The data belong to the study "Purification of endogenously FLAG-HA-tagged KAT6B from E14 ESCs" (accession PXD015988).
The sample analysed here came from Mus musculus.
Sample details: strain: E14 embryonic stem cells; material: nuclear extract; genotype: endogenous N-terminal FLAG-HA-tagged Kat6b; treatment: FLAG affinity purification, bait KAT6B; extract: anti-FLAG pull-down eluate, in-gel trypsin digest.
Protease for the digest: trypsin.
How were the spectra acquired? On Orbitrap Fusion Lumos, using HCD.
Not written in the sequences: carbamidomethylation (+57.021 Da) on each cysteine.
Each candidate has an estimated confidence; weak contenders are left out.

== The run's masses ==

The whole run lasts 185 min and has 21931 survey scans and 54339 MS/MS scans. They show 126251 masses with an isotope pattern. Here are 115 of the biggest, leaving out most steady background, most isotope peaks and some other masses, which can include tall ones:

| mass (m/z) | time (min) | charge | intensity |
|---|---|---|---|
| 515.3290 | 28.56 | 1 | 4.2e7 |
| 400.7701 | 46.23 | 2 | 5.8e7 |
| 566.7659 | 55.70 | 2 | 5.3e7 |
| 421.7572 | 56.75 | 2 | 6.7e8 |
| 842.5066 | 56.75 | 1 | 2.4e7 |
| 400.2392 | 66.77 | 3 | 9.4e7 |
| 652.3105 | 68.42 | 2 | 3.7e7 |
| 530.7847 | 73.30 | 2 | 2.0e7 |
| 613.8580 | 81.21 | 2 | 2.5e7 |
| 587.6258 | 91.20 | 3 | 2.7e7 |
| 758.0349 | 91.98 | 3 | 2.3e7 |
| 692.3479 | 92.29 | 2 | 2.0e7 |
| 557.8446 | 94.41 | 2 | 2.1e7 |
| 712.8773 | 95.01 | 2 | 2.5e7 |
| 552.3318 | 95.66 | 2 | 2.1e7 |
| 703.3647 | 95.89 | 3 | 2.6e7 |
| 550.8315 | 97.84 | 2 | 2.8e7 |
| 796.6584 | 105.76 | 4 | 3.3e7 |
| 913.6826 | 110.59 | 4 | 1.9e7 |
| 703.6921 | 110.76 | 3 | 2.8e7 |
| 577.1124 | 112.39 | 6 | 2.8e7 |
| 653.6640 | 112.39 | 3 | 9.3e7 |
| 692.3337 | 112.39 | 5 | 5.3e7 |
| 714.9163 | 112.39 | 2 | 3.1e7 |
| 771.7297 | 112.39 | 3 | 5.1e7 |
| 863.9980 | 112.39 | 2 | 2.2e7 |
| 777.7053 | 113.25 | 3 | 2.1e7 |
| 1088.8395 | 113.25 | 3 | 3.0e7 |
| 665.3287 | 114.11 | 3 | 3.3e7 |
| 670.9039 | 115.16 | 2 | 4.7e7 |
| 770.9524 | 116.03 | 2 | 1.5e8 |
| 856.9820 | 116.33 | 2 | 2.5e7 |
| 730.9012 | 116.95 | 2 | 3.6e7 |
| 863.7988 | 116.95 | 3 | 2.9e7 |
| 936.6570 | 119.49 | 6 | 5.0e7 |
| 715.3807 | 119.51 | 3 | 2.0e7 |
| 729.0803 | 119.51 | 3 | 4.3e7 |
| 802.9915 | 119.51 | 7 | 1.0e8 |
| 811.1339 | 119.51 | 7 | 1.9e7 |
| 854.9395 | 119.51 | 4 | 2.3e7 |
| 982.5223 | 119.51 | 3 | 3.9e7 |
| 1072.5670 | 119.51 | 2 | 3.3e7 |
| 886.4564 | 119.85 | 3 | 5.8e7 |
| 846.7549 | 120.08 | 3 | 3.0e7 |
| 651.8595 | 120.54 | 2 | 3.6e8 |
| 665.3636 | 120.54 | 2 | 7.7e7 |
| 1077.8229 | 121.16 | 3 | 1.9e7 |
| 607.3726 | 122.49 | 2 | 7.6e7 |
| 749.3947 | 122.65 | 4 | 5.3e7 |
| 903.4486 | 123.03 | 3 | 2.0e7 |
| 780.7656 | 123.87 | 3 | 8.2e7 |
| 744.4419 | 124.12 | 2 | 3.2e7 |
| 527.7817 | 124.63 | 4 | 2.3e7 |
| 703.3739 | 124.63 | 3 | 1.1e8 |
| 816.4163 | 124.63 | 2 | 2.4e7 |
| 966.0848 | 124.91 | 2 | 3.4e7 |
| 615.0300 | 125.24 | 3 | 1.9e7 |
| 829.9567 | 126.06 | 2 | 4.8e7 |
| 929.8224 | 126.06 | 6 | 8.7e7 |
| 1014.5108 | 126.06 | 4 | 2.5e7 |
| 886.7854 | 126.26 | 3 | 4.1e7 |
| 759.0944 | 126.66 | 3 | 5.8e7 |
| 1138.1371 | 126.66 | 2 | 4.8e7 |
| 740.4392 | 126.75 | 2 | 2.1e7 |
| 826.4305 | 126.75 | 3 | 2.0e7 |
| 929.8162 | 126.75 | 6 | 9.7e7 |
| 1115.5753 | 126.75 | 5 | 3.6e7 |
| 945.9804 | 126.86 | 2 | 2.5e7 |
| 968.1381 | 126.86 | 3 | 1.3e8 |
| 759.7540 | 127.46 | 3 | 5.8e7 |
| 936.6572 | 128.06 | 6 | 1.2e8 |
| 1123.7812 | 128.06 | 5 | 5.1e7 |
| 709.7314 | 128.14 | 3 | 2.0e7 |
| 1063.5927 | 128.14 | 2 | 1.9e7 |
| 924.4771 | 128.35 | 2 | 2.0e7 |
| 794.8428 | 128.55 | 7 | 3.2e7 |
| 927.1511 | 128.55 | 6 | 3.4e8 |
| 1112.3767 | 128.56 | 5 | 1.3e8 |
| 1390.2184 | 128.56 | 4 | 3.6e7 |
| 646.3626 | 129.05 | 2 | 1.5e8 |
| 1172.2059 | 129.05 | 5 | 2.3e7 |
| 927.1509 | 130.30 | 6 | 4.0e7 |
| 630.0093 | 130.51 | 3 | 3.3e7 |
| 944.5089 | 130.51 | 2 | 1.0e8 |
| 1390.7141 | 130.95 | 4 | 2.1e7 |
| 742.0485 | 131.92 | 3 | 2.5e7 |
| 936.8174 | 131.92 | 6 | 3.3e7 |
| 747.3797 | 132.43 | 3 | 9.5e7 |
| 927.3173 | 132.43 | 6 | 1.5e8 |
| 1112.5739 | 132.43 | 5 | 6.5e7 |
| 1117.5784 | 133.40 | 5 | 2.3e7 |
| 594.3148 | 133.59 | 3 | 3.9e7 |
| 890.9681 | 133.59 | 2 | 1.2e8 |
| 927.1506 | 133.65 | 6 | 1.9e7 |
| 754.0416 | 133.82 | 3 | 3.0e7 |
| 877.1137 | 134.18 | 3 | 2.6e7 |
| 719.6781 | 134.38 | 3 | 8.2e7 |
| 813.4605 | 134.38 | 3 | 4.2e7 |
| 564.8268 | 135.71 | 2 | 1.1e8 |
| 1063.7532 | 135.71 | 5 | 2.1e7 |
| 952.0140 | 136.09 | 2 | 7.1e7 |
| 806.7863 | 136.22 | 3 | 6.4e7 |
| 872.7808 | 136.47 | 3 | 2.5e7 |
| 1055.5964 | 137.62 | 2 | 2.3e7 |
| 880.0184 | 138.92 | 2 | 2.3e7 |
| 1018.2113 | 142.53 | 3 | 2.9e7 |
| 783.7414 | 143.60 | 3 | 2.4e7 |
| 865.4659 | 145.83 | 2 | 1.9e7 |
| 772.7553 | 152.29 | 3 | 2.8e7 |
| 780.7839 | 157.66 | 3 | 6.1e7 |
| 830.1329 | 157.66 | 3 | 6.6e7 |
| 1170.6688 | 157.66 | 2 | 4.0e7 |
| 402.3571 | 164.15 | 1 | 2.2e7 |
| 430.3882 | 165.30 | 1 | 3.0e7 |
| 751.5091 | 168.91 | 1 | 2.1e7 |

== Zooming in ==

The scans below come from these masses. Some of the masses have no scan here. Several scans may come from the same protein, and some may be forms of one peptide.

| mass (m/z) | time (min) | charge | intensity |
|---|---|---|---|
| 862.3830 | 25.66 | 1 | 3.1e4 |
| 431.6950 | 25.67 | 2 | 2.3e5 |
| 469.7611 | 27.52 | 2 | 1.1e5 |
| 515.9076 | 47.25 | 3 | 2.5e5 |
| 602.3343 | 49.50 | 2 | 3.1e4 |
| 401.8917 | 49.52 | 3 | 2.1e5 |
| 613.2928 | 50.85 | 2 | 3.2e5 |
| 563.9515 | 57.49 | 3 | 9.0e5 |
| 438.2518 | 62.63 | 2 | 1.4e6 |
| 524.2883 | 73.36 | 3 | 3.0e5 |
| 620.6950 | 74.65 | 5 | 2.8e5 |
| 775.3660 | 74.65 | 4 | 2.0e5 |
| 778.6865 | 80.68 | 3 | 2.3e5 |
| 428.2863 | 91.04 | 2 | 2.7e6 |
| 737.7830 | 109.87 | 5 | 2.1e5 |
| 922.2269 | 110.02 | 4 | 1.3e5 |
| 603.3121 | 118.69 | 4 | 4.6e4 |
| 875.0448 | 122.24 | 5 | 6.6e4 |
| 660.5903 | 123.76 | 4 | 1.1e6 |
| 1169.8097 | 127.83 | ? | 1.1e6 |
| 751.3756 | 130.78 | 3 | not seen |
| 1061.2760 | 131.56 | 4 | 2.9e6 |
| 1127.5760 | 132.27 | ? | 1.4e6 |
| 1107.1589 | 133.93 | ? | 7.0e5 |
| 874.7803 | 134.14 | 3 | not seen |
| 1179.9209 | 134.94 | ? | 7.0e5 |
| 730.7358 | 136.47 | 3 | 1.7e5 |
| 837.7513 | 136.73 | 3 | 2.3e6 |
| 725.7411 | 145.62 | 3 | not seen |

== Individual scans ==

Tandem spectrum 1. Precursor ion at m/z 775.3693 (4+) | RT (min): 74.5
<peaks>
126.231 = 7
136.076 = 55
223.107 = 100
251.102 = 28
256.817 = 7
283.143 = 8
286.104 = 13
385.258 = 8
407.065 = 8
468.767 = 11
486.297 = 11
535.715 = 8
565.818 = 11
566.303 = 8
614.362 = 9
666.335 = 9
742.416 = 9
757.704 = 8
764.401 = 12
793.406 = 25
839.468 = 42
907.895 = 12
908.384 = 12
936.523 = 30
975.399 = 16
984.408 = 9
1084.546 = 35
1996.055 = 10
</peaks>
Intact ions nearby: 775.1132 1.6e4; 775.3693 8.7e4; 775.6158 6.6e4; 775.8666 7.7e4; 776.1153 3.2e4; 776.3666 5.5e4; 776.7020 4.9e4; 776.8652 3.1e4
Ranked matches:
  SYSGIEYHLYHYDHDSPPPPQQTPLR isolated at M+1: 90%
From: Peregrin (Brpf1, B2RRD7)
Labelled peaks:
385.26 y3
486.30 y4
614.36 y5
742.42 y6
839.47 y7
936.52 y8
468.77 y8^2
565.82 y10^2
251.10 b2
984.41 b16^2
975.40 b16-H2O^2
223.11 a2
136.08 Imm-Y

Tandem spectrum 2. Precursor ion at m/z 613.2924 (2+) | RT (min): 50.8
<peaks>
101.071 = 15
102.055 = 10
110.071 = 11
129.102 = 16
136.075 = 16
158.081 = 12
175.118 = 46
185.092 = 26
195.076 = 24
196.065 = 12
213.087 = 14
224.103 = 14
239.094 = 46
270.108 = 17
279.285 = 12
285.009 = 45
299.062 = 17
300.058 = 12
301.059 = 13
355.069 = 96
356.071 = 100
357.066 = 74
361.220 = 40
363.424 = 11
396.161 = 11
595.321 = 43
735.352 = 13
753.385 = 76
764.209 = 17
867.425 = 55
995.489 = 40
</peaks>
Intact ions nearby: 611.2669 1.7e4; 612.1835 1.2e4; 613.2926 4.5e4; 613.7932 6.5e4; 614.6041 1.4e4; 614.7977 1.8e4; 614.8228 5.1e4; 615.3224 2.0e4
Ranked matches:
  ETGANGTSFSVR: 99%
From: Peregrin (Brpf1, B2RRD7)
Labelled peaks:
175.12 y1
361.22 y3
595.32 y5
753.39 y7
867.43 y8
995.49 y10
213.09 b2-H2O
270.11 b3-H2O
102.06 a1

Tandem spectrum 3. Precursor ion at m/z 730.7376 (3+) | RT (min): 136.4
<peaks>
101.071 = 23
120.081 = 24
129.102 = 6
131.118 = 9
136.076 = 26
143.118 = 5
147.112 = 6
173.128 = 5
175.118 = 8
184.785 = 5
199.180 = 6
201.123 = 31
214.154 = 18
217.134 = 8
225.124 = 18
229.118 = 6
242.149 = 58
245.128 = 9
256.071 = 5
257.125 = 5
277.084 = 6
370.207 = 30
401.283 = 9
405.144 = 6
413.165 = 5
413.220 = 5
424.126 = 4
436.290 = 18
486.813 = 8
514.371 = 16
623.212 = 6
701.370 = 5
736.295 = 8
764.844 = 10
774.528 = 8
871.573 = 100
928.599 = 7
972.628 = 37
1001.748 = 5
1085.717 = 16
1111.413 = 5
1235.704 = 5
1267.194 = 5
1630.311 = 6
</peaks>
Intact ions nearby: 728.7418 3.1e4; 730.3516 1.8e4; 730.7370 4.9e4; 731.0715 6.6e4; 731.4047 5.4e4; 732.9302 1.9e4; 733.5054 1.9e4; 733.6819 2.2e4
Ranked matches:
  IQQIAM(ox)EM(ox)QLTPFLILLR: 99%
From: Peregrin (Brpf1, B2RRD7)
Labelled peaks:
175.12 y1
401.28 y3
514.37 y4
774.53 y6
871.57 y7
436.29 y7^2
972.63 y8
486.81 y8^2
1085.72 y9
242.15 b2
370.21 b3
701.37 b6
225.12 b2-NH3
214.15 a2
217.13 internal-PF-CO
245.13 internal-PF
257.13 internal-QQ
277.08 internal-M(ox)E
405.14 internal-EM(ox)Q
101.07 Imm-Q
120.08 Imm-F

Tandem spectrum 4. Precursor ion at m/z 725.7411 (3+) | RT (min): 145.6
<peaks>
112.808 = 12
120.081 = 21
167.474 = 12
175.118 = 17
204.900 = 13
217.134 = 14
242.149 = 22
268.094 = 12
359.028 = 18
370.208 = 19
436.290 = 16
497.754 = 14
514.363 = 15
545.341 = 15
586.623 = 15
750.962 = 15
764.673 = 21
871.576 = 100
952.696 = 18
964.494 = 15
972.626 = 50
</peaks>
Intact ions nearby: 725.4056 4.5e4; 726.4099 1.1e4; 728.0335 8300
Ranked matches:
  IQQIAMEM(ox)QLTPFLILLR isolated at M+1: 45%
  IQQIAM(ox)EMQLTPFLILLR isolated at M+1: 40%
The doubt is over which residue is modified.
From: Peregrin (Brpf1, B2RRD7)
Labelled peaks for the leading candidate:
175.12 y1
514.36 y4
871.58 y7
436.29 y7^2
972.63 y8
242.15 b2
370.21 b3
120.08 Imm-F

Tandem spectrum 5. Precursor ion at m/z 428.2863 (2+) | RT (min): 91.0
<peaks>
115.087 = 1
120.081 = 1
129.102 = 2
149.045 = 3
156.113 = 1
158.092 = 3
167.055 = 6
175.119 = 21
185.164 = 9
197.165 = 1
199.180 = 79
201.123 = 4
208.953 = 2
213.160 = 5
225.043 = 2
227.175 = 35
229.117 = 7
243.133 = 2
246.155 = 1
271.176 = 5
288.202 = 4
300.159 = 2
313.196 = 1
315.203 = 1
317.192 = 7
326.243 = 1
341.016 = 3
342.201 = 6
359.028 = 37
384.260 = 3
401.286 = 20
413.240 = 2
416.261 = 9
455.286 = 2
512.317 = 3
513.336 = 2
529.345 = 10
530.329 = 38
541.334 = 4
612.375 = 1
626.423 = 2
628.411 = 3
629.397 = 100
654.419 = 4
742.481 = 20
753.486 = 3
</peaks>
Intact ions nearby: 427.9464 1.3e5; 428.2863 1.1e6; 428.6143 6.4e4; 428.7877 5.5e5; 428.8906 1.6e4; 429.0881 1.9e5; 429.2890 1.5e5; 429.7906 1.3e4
Ranked matches:
  LLVELIR: 70%
  ILVELLR: 25%
The I/L forms fit the peaks equally well.
From: Peregrin (Brpf1, B2RRD7) (or a close relative)
Labelled peaks for the leading candidate:
175.12 y1
288.20 y2
401.29 y3
530.33 y4
629.40 y5
315.20 y5^2
742.48 y6
227.18 b2
326.24 b3
455.29 b4
158.09 y1-NH3
271.18 y2-NH3
384.26 y3-NH3
512.32 y4-H2O
612.38 y5-NH3
199.18 a2
185.16 internal-LV-CO
201.12 internal-VE-CO
213.16 internal-LV
229.12 internal-VE
243.13 internal-EL
342.20 internal-LVE

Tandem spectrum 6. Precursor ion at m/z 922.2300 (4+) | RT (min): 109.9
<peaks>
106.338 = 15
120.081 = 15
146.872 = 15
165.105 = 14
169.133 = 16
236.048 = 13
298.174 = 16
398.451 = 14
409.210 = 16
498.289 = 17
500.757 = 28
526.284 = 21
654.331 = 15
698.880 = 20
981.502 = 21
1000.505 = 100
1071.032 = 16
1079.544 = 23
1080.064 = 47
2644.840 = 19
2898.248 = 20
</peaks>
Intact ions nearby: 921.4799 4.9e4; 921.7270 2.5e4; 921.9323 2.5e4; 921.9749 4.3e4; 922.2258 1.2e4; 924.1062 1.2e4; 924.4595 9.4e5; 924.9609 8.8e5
Ranked matches:
  KTLEQLQEKDTGNIFSEPVPLSEVPDYLDHIK isolated at M+3: 60%
  none of these: 40%
From: Peregrin (Brpf1, B2RRD7), if the peptide is right
Labelled peaks:
1000.51 y8
500.76 y8^2
981.50 b17^2
1079.54 b19^2
1071.03 b19-NH3^2
298.17 internal-PLS
526.28 internal-PLSEV
120.08 Imm-F

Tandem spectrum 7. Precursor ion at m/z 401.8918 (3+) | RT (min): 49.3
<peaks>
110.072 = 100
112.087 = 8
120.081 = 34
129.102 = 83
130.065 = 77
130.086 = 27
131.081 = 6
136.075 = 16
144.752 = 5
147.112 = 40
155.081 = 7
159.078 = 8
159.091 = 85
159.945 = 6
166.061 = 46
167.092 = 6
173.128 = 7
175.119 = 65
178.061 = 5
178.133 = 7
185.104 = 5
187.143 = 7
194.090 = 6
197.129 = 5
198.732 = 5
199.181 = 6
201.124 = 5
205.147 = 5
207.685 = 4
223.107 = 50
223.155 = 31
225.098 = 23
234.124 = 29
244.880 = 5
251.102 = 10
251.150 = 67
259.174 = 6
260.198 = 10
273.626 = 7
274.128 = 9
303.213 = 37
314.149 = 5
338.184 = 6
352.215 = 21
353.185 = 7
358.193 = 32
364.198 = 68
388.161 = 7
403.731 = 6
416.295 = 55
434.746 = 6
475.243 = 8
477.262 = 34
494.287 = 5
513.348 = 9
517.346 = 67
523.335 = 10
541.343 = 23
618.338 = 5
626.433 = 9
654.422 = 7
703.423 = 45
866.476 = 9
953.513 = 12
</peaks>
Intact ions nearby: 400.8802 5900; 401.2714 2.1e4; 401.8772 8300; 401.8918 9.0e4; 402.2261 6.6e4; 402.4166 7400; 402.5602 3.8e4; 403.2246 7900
Ranked matches:
  LHSYWTLKR: 99%
From: Peregrin (Brpf1, B2RRD7)
Labelled peaks:
175.12 y1
303.21 y2
416.30 y3
517.35 y4
259.17 y4^2
703.42 y5
352.22 y5^2
866.48 y6
953.51 y7
477.26 y7^2
364.20 y8^3
251.15 b2
338.18 b3
223.16 a2
223.11 internal-SY-CO
225.10 internal-HS
251.10 internal-SY
388.16 internal-HSY
110.07 Imm-H
112.09 Imm-R-NH3
136.08 Imm-Y
159.09 Imm-W

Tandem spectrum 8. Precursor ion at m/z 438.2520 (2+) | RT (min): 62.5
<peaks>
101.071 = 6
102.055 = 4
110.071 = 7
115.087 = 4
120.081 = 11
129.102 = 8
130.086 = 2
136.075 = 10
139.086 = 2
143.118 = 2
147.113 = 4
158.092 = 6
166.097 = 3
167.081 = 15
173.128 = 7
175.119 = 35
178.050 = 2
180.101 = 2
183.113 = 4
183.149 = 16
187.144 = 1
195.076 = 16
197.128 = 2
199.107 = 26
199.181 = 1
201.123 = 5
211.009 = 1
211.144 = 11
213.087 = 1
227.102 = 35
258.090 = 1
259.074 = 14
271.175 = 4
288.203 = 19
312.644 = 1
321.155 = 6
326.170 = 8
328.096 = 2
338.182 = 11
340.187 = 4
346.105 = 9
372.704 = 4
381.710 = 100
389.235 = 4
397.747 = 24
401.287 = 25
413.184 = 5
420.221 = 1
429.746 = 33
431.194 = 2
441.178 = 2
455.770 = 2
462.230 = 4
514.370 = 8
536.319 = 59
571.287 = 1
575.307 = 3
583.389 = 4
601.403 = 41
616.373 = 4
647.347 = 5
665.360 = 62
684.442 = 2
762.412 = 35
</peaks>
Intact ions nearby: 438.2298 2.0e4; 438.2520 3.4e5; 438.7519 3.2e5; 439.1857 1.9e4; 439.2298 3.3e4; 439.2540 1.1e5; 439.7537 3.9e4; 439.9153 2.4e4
Ranked matches:
  LPEVVYR: 95%
From: Peregrin (Brpf1, B2RRD7)
Labelled peaks:
175.12 y1
338.18 y2
536.32 y4
665.36 y5
762.41 y6
381.71 y6^2
211.14 b2
340.19 b3
158.09 y1-NH3
321.16 y2-NH3
420.22 y3-NH3
647.35 y5-H2O
372.70 y6-H2O^2
183.15 a2
199.11 internal-PE-CO
227.10 internal-PE
326.17 internal-PEV
102.06 Imm-E
136.08 Imm-Y

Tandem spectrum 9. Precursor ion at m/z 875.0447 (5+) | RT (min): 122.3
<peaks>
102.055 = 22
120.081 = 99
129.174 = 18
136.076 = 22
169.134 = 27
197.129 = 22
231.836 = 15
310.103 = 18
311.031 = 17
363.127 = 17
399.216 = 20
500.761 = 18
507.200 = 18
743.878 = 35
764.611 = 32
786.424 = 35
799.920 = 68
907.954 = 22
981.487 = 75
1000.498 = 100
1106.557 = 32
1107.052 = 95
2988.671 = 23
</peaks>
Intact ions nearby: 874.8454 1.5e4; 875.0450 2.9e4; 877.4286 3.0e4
Ranked matches:
  KTLEQLQEKDTGNIFSEPVPLSEVTELDEVPDYLDHIK isolated at M+2: 60%
  none of these: 40%
From: a variant or close relative of Peregrin (Brpf1, B2RRD7), if the peptide is right
Labelled peaks:
1000.50 y8
500.76 y8^2
1106.56 y19^2
799.92 b14^2
981.49 b17^2
907.95 b16-H2O^2
169.13 internal-PV-CO
197.13 internal-PV
102.06 Imm-E
120.08 Imm-F
136.08 Imm-Y
1107.05 y19^2+i

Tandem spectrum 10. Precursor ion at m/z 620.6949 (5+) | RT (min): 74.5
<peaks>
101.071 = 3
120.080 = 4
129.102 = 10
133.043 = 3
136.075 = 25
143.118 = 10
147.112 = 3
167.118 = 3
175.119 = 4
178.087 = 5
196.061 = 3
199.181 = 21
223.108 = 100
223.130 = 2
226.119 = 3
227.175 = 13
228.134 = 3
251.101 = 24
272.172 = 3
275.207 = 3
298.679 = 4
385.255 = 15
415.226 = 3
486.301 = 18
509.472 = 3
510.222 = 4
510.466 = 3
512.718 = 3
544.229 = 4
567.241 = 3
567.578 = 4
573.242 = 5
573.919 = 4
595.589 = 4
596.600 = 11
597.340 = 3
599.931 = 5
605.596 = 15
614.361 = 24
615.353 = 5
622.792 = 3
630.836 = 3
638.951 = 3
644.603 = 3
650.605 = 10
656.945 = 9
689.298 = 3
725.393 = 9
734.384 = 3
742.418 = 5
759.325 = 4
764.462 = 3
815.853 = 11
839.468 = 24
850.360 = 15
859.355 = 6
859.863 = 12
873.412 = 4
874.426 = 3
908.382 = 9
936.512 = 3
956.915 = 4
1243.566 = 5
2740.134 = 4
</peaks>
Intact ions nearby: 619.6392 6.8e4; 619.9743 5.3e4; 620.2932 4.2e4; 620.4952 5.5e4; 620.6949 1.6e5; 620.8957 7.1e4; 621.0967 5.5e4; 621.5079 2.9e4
Ranked matches:
  SYSGIEYHLYHYDHDSPPPPQQTPLR isolated at M+2: 90%
From: Peregrin (Brpf1, B2RRD7)
Labelled peaks:
175.12 y1
385.26 y3
486.30 y4
614.36 y5
742.42 y6
839.47 y7
936.51 y8
874.43 y15^2
251.10 b2
597.34 y5-NH3
298.68 y5-H2O^2
725.39 y6-NH3
223.11 a2
226.12 internal-PQ
101.07 Imm-Q
136.08 Imm-Y

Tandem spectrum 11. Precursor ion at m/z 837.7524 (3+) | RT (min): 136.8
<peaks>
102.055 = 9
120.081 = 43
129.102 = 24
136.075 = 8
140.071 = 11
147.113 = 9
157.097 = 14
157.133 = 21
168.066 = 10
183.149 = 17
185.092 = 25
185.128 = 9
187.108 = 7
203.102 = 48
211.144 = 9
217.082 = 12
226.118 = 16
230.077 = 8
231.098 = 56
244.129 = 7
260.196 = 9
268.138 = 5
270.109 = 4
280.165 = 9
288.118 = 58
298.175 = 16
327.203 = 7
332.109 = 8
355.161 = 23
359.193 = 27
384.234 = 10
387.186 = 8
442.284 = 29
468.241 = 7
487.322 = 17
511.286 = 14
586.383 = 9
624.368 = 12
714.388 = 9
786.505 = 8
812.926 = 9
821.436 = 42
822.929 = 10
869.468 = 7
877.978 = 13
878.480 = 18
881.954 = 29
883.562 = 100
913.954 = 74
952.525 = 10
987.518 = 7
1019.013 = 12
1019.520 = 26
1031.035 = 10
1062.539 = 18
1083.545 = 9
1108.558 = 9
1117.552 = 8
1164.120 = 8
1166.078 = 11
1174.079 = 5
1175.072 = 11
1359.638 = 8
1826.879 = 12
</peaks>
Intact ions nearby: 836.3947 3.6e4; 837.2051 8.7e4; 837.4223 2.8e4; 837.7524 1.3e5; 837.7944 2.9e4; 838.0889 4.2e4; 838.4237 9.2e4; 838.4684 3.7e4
Ranked matches:
  TEGVSPIPQEIFEYLM(ox)DRLEK isolated at M+1: 90%
From: Peregrin (Brpf1, B2RRD7)
Labelled peaks:
147.11 y1
1083.55 y8
1359.64 y10
1826.88 y14
913.95 y14^2
1019.01 y16^2
1062.54 y17^2
231.10 b2
288.12 b3
387.19 b4
129.10 y1-H2O
881.95 y14-CH4SO^2
270.11 b3-H2O
1174.08 b20-NH3^2
203.10 a2
359.19 a4
226.12 internal-GVS-H2O
244.13 internal-GVS
280.17 internal-SPI-H2O
298.18 internal-SPI
355.16 internal-PQE
468.24 internal-IPQE
102.06 Imm-E
120.08 Imm-F
136.08 Imm-Y
1019.52 y16^2+i

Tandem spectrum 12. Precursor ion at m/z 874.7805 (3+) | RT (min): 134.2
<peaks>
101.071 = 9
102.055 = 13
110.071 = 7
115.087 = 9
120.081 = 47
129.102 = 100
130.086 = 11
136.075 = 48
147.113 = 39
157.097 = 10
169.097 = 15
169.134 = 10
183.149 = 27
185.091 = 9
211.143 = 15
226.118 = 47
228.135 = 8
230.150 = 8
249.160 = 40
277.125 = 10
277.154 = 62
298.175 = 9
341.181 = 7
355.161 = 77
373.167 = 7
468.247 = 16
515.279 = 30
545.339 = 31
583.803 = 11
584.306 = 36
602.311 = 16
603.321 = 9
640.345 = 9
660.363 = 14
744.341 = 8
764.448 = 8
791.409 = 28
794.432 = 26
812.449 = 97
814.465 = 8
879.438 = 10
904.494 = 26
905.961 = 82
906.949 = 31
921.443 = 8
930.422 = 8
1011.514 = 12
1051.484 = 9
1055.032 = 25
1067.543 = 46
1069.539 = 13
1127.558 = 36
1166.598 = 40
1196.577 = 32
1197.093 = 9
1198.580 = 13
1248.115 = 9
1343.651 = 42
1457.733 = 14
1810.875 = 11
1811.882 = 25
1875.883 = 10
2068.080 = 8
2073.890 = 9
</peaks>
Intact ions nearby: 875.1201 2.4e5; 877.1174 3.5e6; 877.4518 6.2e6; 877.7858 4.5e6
Ranked matches:
  KTEGVSPIPQEIFEYLMDRLEK: 90%
From: Peregrin (Brpf1, B2RRD7)
Labelled peaks:
147.11 y1
545.34 y4
660.36 y5
791.41 y6
904.49 y7
1067.54 y8
1196.58 y9
1343.65 y10
1810.88 y14
905.96 y14^2
1197.09 y20^2
230.15 b2
515.28 b5
602.31 b6
812.45 b8
1166.60 b11
583.80 b11^2
640.35 b12^2
129.10 y1-H2O
130.09 y1-NH3
341.18 b3-H2O
584.31 b6-H2O
794.43 b8-H2O
157.10 internal-GV
183.15 internal-PI-CO
185.09 internal-SP
211.14 internal-PI
226.12 internal-PQ
249.16 internal-YL-CO
277.15 internal-YL
298.18 internal-SPI
355.16 internal-PQE
373.17 internal-EGVS
101.07 Imm-Q
102.06 Imm-E
120.08 Imm-F
136.08 Imm-Y

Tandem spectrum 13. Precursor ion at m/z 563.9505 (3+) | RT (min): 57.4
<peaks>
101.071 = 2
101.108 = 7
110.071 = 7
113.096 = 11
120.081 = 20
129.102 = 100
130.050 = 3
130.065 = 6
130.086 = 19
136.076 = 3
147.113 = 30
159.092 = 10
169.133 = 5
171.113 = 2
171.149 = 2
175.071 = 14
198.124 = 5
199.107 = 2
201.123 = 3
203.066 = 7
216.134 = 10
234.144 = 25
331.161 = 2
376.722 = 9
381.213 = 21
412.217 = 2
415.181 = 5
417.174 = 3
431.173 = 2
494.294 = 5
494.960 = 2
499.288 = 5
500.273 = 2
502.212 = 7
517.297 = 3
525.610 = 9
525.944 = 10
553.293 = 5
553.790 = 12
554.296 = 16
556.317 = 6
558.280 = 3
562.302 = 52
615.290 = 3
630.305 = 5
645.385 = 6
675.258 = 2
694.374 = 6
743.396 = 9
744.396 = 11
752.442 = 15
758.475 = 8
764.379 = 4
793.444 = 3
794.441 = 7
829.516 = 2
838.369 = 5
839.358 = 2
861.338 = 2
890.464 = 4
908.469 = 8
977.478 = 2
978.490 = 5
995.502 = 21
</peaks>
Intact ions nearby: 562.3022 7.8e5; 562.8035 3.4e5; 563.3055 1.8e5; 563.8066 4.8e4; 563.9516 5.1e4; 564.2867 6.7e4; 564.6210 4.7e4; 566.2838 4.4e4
Ranked matches:
  DSDDKNWALKEQLK: 99%
From: Peregrin (Brpf1, B2RRD7)
Labelled peaks:
147.11 y1
517.30 y4
645.39 y5
758.48 y6
829.52 y7
744.40 y12^2
525.61 y13^3
203.07 b2
675.26 b6
861.34 b7
431.17 b7^2
129.10 y1-H2O
130.09 y1-NH3
499.29 y4-H2O
500.27 y4-NH3
556.32 y9-H2O^2
175.07 a2
558.28 precursor-NH3^3
101.07 Imm-Q
101.11 Imm-K
159.09 Imm-W
525.94 y13^3+i

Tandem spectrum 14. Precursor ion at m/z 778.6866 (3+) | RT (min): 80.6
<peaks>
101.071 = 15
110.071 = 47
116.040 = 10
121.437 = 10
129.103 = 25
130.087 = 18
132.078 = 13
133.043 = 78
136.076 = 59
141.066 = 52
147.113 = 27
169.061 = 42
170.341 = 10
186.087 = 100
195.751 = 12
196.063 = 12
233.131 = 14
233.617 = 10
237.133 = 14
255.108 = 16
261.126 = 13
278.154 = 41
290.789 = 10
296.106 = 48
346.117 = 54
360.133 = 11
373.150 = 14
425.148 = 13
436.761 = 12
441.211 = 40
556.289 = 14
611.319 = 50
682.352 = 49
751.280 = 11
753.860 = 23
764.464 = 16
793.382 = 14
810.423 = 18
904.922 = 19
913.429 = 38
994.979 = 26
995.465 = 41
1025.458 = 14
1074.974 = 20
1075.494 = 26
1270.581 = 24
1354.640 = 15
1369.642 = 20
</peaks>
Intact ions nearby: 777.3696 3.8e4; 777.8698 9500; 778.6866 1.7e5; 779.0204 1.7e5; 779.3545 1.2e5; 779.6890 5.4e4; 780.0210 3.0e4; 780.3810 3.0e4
Ranked matches:
  ANCYTAFHVTCAQQAGLYMK: 99%
From: Peregrin (Brpf1, B2RRD7)
Labelled peaks:
147.11 y1
278.15 y2
441.21 y3
611.32 y5
682.35 y6
810.42 y7
1270.58 y11
1369.64 y12
753.86 y13^2
913.43 y16^2
994.98 y17^2
1074.97 y18^2
186.09 b2
346.12 b3
129.10 y1-H2O
130.09 y1-NH3
261.13 y2-NH3
793.38 y7-NH3
904.92 y16-NH3^2
169.06 b2-NH3
237.13 internal-HV
360.13 internal-CAQ
425.15 internal-CYT
101.07 Imm-Q
110.07 Imm-H
133.04 Imm-C(cam)
136.08 Imm-Y

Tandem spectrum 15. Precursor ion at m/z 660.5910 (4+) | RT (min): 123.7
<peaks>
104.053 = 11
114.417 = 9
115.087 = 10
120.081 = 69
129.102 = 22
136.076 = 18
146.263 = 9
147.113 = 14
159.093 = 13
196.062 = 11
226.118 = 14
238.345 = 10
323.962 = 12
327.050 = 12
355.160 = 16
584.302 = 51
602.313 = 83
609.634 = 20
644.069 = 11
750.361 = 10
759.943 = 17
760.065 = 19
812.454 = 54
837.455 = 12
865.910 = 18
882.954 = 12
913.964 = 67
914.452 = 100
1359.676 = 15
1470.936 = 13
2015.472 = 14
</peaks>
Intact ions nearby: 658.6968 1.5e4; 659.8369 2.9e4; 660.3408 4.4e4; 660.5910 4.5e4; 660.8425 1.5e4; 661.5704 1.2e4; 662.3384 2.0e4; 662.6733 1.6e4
Ranked matches:
  KTEGVSPIPQEIFEYLM(ox)DRLEK isolated at M+1: 60%
  none of these: 40%
From: Peregrin (Brpf1, B2RRD7), if the peptide is right
Labelled peaks:
147.11 y1
1359.68 y10
913.96 y14^2
609.63 y14^3
602.31 b6
812.45 b8
129.10 y1-H2O
584.30 b6-H2O
226.12 internal-PQ
355.16 internal-PQE
104.05 Imm-M
120.08 Imm-F
136.08 Imm-Y

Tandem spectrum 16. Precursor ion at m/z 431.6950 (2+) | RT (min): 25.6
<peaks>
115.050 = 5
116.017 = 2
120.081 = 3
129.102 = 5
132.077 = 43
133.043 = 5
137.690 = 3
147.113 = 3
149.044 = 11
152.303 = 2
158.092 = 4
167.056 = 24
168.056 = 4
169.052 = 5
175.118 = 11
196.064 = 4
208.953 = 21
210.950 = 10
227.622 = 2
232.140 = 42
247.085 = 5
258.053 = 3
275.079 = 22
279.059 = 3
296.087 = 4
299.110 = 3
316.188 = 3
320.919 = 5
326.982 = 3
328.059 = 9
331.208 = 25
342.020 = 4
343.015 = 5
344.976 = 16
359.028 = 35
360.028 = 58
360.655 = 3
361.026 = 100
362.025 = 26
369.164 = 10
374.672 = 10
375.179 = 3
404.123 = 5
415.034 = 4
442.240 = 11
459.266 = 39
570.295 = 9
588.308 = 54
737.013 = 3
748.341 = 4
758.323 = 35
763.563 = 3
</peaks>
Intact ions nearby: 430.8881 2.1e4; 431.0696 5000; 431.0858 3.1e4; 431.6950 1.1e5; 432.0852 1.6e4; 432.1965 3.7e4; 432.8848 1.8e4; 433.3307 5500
Ranked matches:
  NCEQVGR: 99%
From: Peregrin (Brpf1, B2RRD7)
Labelled peaks:
175.12 y1
232.14 y2
331.21 y3
459.27 y4
588.31 y5
748.34 y6
374.67 y6^2
275.08 b2
404.12 b3
158.09 y1-NH3
442.24 y4-NH3
570.30 y5-H2O
258.05 b2-NH3
247.09 a2
133.04 Imm-C(cam)

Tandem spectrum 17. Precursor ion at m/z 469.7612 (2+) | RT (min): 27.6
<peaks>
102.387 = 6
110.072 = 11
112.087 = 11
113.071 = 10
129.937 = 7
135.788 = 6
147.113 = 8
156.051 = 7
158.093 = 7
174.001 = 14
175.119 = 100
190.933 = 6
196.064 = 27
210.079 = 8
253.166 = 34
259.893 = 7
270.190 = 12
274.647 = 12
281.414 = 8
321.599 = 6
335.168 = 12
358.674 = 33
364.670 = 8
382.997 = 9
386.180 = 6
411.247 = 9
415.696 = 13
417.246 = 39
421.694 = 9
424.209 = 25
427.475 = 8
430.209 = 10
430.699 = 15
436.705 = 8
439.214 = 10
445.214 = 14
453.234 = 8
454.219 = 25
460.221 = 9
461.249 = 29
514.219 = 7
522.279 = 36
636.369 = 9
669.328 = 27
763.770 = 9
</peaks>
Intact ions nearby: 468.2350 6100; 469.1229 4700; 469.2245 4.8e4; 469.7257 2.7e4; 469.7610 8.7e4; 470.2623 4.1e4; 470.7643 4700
Ranked matches:
  LRHDLER: 35%
  none of these: 65%
From: Peregrin (Brpf1, B2RRD7) (or a close relative), if the peptide is right
Labelled peaks:
175.12 y1
417.25 y3
669.33 y5
335.17 y5^2
270.19 b2
522.28 b4
158.09 y1-NH3
253.17 b2-NH3
461.25 precursor-NH3^2
110.07 Imm-H
112.09 Imm-R-NH3

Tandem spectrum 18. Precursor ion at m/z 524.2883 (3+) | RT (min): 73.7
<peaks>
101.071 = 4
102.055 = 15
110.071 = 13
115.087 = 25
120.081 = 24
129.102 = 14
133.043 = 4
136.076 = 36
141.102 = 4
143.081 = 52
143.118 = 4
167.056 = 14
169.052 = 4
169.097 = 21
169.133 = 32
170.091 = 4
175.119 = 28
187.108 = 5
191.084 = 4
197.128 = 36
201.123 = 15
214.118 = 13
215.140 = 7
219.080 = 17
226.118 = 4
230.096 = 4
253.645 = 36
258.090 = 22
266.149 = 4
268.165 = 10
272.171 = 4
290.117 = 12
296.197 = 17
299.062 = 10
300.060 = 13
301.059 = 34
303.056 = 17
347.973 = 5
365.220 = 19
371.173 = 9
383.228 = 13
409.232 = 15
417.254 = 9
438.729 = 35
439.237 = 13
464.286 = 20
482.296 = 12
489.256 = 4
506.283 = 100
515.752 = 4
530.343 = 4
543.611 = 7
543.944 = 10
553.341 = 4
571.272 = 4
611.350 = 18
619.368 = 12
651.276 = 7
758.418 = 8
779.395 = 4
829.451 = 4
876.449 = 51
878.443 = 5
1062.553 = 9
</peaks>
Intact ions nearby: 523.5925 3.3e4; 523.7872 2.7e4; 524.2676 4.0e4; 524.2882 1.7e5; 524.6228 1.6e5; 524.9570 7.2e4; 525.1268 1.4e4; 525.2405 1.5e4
Ranked matches:
  AAAPVVSVPCIPPHR: 99%
From: Peregrin (Brpf1, B2RRD7)
Labelled peaks:
175.12 y1
409.23 y3
506.28 y4
253.65 y4^2
619.37 y5
779.40 y6
876.45 y7
438.73 y7^2
1062.55 y9
143.08 b2
214.12 b3
489.26 y4-NH3
115.09 a2
141.10 internal-AP-CO
169.10 internal-AP
169.13 internal-PV-CO
187.11 internal-VS
197.13 internal-PV
230.10 internal-PC-CO
258.09 internal-PC
268.17 internal-APV
296.20 internal-PVV
371.17 internal-PCI
383.23 internal-PVVS
482.30 internal-PVVSV
110.07 Imm-H
133.04 Imm-C(cam)

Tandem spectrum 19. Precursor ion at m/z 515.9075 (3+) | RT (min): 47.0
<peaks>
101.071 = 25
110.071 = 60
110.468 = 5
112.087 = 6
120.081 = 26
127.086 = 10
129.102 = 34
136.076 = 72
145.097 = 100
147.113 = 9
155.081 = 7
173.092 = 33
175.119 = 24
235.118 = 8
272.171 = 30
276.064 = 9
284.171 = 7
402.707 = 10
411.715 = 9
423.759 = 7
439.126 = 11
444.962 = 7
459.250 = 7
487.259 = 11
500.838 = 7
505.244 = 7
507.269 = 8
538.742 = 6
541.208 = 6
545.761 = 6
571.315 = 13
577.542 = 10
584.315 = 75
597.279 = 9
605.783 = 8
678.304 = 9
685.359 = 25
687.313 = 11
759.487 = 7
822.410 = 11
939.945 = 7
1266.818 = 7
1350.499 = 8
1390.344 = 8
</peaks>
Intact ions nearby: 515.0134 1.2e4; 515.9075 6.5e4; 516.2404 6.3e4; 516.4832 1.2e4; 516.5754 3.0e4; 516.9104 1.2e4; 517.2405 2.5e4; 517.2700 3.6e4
Ranked matches:
  TAYCDIHTPPGSAR: 99%
From: Peregrin (Brpf1, B2RRD7)
Labelled peaks:
175.12 y1
487.26 y5
584.32 y6
685.36 y7
822.41 y8
411.72 y8^2
605.78 y11^2
687.31 y12^2
173.09 b2
402.71 y8-H2O^2
459.25 y9-H2O^2
597.28 y11-NH3^2
678.30 y12-H2O^2
155.08 b2-H2O
145.10 a2
276.06 internal-CD
439.13 internal-YCD
110.07 Imm-H
112.09 Imm-R-NH3
136.08 Imm-Y

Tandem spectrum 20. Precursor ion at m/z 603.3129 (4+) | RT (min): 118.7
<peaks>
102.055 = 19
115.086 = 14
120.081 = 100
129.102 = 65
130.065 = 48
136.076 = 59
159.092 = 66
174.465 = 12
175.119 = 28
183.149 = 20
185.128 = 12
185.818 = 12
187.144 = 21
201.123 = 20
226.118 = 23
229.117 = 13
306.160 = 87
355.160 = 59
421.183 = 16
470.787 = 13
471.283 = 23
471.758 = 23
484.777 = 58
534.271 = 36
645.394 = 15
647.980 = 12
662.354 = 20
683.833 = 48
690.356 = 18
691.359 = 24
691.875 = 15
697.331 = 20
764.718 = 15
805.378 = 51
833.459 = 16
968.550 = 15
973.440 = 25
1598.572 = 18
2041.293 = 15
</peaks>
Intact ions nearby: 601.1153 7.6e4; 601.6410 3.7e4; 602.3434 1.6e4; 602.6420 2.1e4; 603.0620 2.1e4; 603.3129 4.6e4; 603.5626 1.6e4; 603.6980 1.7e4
Ranked matches:
  RKTEGVSPIPQEIFEYLMDR isolated at M+2: 90%
From: Peregrin (Brpf1, B2RRD7)
Labelled peaks:
175.12 y1
421.18 y3
534.27 y4
697.33 y5
973.44 y7
968.55 b9
484.78 b9^2
355.16 internal-PQE
102.06 Imm-E
120.08 Imm-F
136.08 Imm-Y

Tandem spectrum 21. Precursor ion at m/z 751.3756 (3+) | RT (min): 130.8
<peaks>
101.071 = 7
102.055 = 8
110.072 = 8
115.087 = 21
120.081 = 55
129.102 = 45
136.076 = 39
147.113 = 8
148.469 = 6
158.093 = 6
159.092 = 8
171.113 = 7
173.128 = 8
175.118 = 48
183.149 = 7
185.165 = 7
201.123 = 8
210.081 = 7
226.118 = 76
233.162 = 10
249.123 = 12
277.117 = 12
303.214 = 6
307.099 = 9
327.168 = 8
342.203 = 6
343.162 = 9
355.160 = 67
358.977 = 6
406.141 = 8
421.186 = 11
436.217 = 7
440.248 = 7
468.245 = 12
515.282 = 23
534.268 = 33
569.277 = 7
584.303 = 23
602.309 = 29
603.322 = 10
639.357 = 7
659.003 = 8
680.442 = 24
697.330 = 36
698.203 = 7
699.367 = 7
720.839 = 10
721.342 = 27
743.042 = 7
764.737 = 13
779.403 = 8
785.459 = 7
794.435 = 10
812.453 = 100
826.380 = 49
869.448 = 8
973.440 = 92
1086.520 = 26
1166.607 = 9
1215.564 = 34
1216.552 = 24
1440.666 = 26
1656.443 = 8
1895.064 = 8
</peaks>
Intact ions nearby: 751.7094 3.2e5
Relative to scan 12, this peptide measures about 370.21 Da lighter. The peaks in common include that scan's b5, b6, b8 and b11. Moved by the same mass: that scan's y6 to 421.19 (y3 here), y7 to 534.27 (y4 here), y8 to 697.33 (y5 here), y9 to 826.38 (y6 here), y10 to 973.44 (y7 here).
Ranked matches:
  KTEGVSPIPQEIFEYLMDR: 99%
From: Peregrin (Brpf1, B2RRD7)
Labelled peaks:
175.12 y1
421.19 y3
534.27 y4
697.33 y5
826.38 y6
973.44 y7
1086.52 y8
1215.56 y9
1440.67 y11
720.84 y11^2
515.28 b5
602.31 b6
699.37 b7
812.45 b8
1166.61 b11
158.09 y1-NH3
584.30 b6-H2O
794.44 b8-H2O
226.12 internal-PQ
249.12 internal-FE-CO
277.12 internal-FE
355.16 internal-PQE
468.25 internal-IPQE
101.07 Imm-Q
102.06 Imm-E
120.08 Imm-F
136.08 Imm-Y

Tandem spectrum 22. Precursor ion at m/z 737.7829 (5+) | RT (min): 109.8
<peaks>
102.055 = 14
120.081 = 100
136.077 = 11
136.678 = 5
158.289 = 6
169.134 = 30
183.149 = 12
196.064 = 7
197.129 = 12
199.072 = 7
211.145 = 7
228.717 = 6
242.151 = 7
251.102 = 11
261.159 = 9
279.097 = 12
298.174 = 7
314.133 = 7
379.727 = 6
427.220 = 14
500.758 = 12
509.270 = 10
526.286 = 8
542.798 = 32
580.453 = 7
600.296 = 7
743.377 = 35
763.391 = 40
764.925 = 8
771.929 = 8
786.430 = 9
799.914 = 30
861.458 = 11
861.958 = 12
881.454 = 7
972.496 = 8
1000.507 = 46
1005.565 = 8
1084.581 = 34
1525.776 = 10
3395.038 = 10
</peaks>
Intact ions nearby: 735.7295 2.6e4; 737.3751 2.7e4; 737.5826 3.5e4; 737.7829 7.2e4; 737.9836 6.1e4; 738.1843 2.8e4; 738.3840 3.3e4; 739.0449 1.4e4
Ranked matches:
  KTLEQLQEKDTGNIFSEPVPLSEVPDYLDHIK isolated at M+2: 60%
  none of these: 40%
From: Peregrin (Brpf1, B2RRD7), if the peptide is right
Labelled peaks:
1000.51 y8
500.76 y8^2
1525.78 y13
763.39 y13^2
509.27 y13^3
861.46 y15^2
743.38 b13^2
799.91 b14^2
972.50 b17-H2O^2
169.13 internal-PV-CO
183.15 internal-PL-CO
197.13 internal-PV
211.15 internal-PL
242.15 internal-QL
251.10 internal-DY-CO
261.16 internal-IF
279.10 internal-DY
298.17 internal-PLS
314.13 internal-SEP
427.22 internal-PLSE
526.29 internal-PLSEV
102.06 Imm-E
120.08 Imm-F
136.08 Imm-Y
861.96 y15^2+i

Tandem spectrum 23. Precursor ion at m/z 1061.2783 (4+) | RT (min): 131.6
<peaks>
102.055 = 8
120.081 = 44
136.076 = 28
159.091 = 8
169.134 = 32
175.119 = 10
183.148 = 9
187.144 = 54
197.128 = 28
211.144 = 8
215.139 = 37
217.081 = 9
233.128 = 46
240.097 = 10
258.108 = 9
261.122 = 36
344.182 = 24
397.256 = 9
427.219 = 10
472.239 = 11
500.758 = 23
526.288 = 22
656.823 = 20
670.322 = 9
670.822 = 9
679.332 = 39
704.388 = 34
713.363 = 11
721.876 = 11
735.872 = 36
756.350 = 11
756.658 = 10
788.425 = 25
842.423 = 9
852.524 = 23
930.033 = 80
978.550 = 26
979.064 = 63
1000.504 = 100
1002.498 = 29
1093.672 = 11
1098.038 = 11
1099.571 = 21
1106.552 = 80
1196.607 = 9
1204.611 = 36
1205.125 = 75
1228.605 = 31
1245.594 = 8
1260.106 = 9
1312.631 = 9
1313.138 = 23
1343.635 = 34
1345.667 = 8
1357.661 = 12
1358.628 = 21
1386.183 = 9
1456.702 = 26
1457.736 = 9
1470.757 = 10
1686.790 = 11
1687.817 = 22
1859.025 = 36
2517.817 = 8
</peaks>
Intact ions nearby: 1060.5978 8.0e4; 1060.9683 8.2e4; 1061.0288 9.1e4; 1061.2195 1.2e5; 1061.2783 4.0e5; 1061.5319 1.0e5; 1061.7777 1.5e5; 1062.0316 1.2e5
Ranked matches:
  TLEQLQEKDTGNIFSEPVPLSEVTELDEVPDYLDHIK isolated at M+1: 90%
From: a variant or close relative of Peregrin (Brpf1, B2RRD7)
Labelled peaks:
397.26 y3
788.43 y6
1000.50 y8
500.76 y8^2
1099.57 y9
1228.61 y10
1343.64 y11
1106.55 y19^2
1204.61 y21^2
1312.63 y23^2
1386.18 y24^2
215.14 b2
344.18 b3
472.24 b4
842.42 b7
1357.66 b12
679.33 b12^2
1470.76 b13
735.87 b13^2
1098.04 y19-NH3^2
197.13 b2-H2O
670.32 b12-H2O^2
670.82 b12-NH3^2
1687.82 b15-NH3
187.14 a2
183.15 internal-PL-CO
211.14 internal-PL
217.08 internal-DT
240.10 internal-EQ-H2O
258.11 internal-EQ
427.22 internal-PLSE
526.29 internal-PLSEV
102.06 Imm-E
120.08 Imm-F
136.08 Imm-Y
1313.14 y23^2+i

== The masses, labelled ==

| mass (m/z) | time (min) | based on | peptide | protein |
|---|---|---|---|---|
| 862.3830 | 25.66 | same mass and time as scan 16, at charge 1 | NCEQVGR | Brpf1 |
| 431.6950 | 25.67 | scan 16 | NCEQVGR | Brpf1 |
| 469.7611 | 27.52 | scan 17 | LRHDLER (only a guess) | Brpf1 (or a close relative), if the peptide is right |
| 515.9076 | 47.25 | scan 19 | TAYCDIHTPPGSAR | Brpf1 |
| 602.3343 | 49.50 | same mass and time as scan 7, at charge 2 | LHSYWTLKR | Brpf1 |
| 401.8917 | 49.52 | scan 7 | LHSYWTLKR | Brpf1 |
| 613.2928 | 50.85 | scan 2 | ETGANGTSFSVR | Brpf1 |
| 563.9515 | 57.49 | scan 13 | DSDDKNWALKEQLK | Brpf1 |
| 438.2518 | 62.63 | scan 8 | LPEVVYR | Brpf1 |
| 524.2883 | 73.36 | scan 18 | AAAPVVSVPCIPPHR | Brpf1 |
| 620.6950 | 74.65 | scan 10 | SYSGIEYHLYHYDHDSPPPPQQTPLR isolated at M+2 | Brpf1 |
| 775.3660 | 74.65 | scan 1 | SYSGIEYHLYHYDHDSPPPPQQTPLR isolated at M+1 | Brpf1 |
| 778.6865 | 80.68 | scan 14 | ANCYTAFHVTCAQQAGLYMK | Brpf1 |
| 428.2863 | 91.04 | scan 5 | LLVELIR (I or L uncertain) | Brpf1 (or a close relative) |
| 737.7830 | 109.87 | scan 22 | KTLEQLQEKDTGNIFSEPVPLSEVPDYLDHIK isolated at M+2 (uncertain) | Brpf1, if the peptide is right |
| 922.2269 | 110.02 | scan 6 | KTLEQLQEKDTGNIFSEPVPLSEVPDYLDHIK isolated at M+3 (uncertain) | Brpf1, if the peptide is right |
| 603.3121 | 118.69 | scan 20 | RKTEGVSPIPQEIFEYLMDR isolated at M+2 | Brpf1 |
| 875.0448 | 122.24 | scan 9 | KTLEQLQEKDTGNIFSEPVPLSEVTELDEVPDYLDHIK isolated at M+2 (uncertain) | a variant or close relative of Brpf1, if the peptide is right |
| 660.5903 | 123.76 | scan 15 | KTEGVSPIPQEIFEYLM(ox)DRLEK isolated at M+1 (uncertain) | Brpf1, if the peptide is right |
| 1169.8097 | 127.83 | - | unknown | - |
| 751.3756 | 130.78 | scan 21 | KTEGVSPIPQEIFEYLMDR | Brpf1 |
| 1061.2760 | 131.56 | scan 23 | TLEQLQEKDTGNIFSEPVPLSEVTELDEVPDYLDHIK isolated at M+1 | a variant or close relative of Brpf1 |
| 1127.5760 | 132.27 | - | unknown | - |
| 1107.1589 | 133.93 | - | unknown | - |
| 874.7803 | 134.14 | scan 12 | KTEGVSPIPQEIFEYLMDRLEK | Brpf1 |
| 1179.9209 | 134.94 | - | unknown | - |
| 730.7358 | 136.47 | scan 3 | IQQIAM(ox)EM(ox)QLTPFLILLR | Brpf1 |
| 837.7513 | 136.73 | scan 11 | TEGVSPIPQEIFEYLM(ox)DRLEK isolated at M+1 | Brpf1 |
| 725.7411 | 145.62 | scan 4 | IQQIAMEM(ox)QLTPFLILLR isolated at M+1 (site uncertain) | Brpf1 |

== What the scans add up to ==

- Scans 1, 2, 3, 4, 5, 7, 8, 10, 11, 12, 13, 14, 16, 18, 19, 20, 21 and 23: 16 peptides of Peregrin (Brpf1, B2RRD7) or of its close relatives. Scans 6, 9, 15, 17 and 22 may belong here too.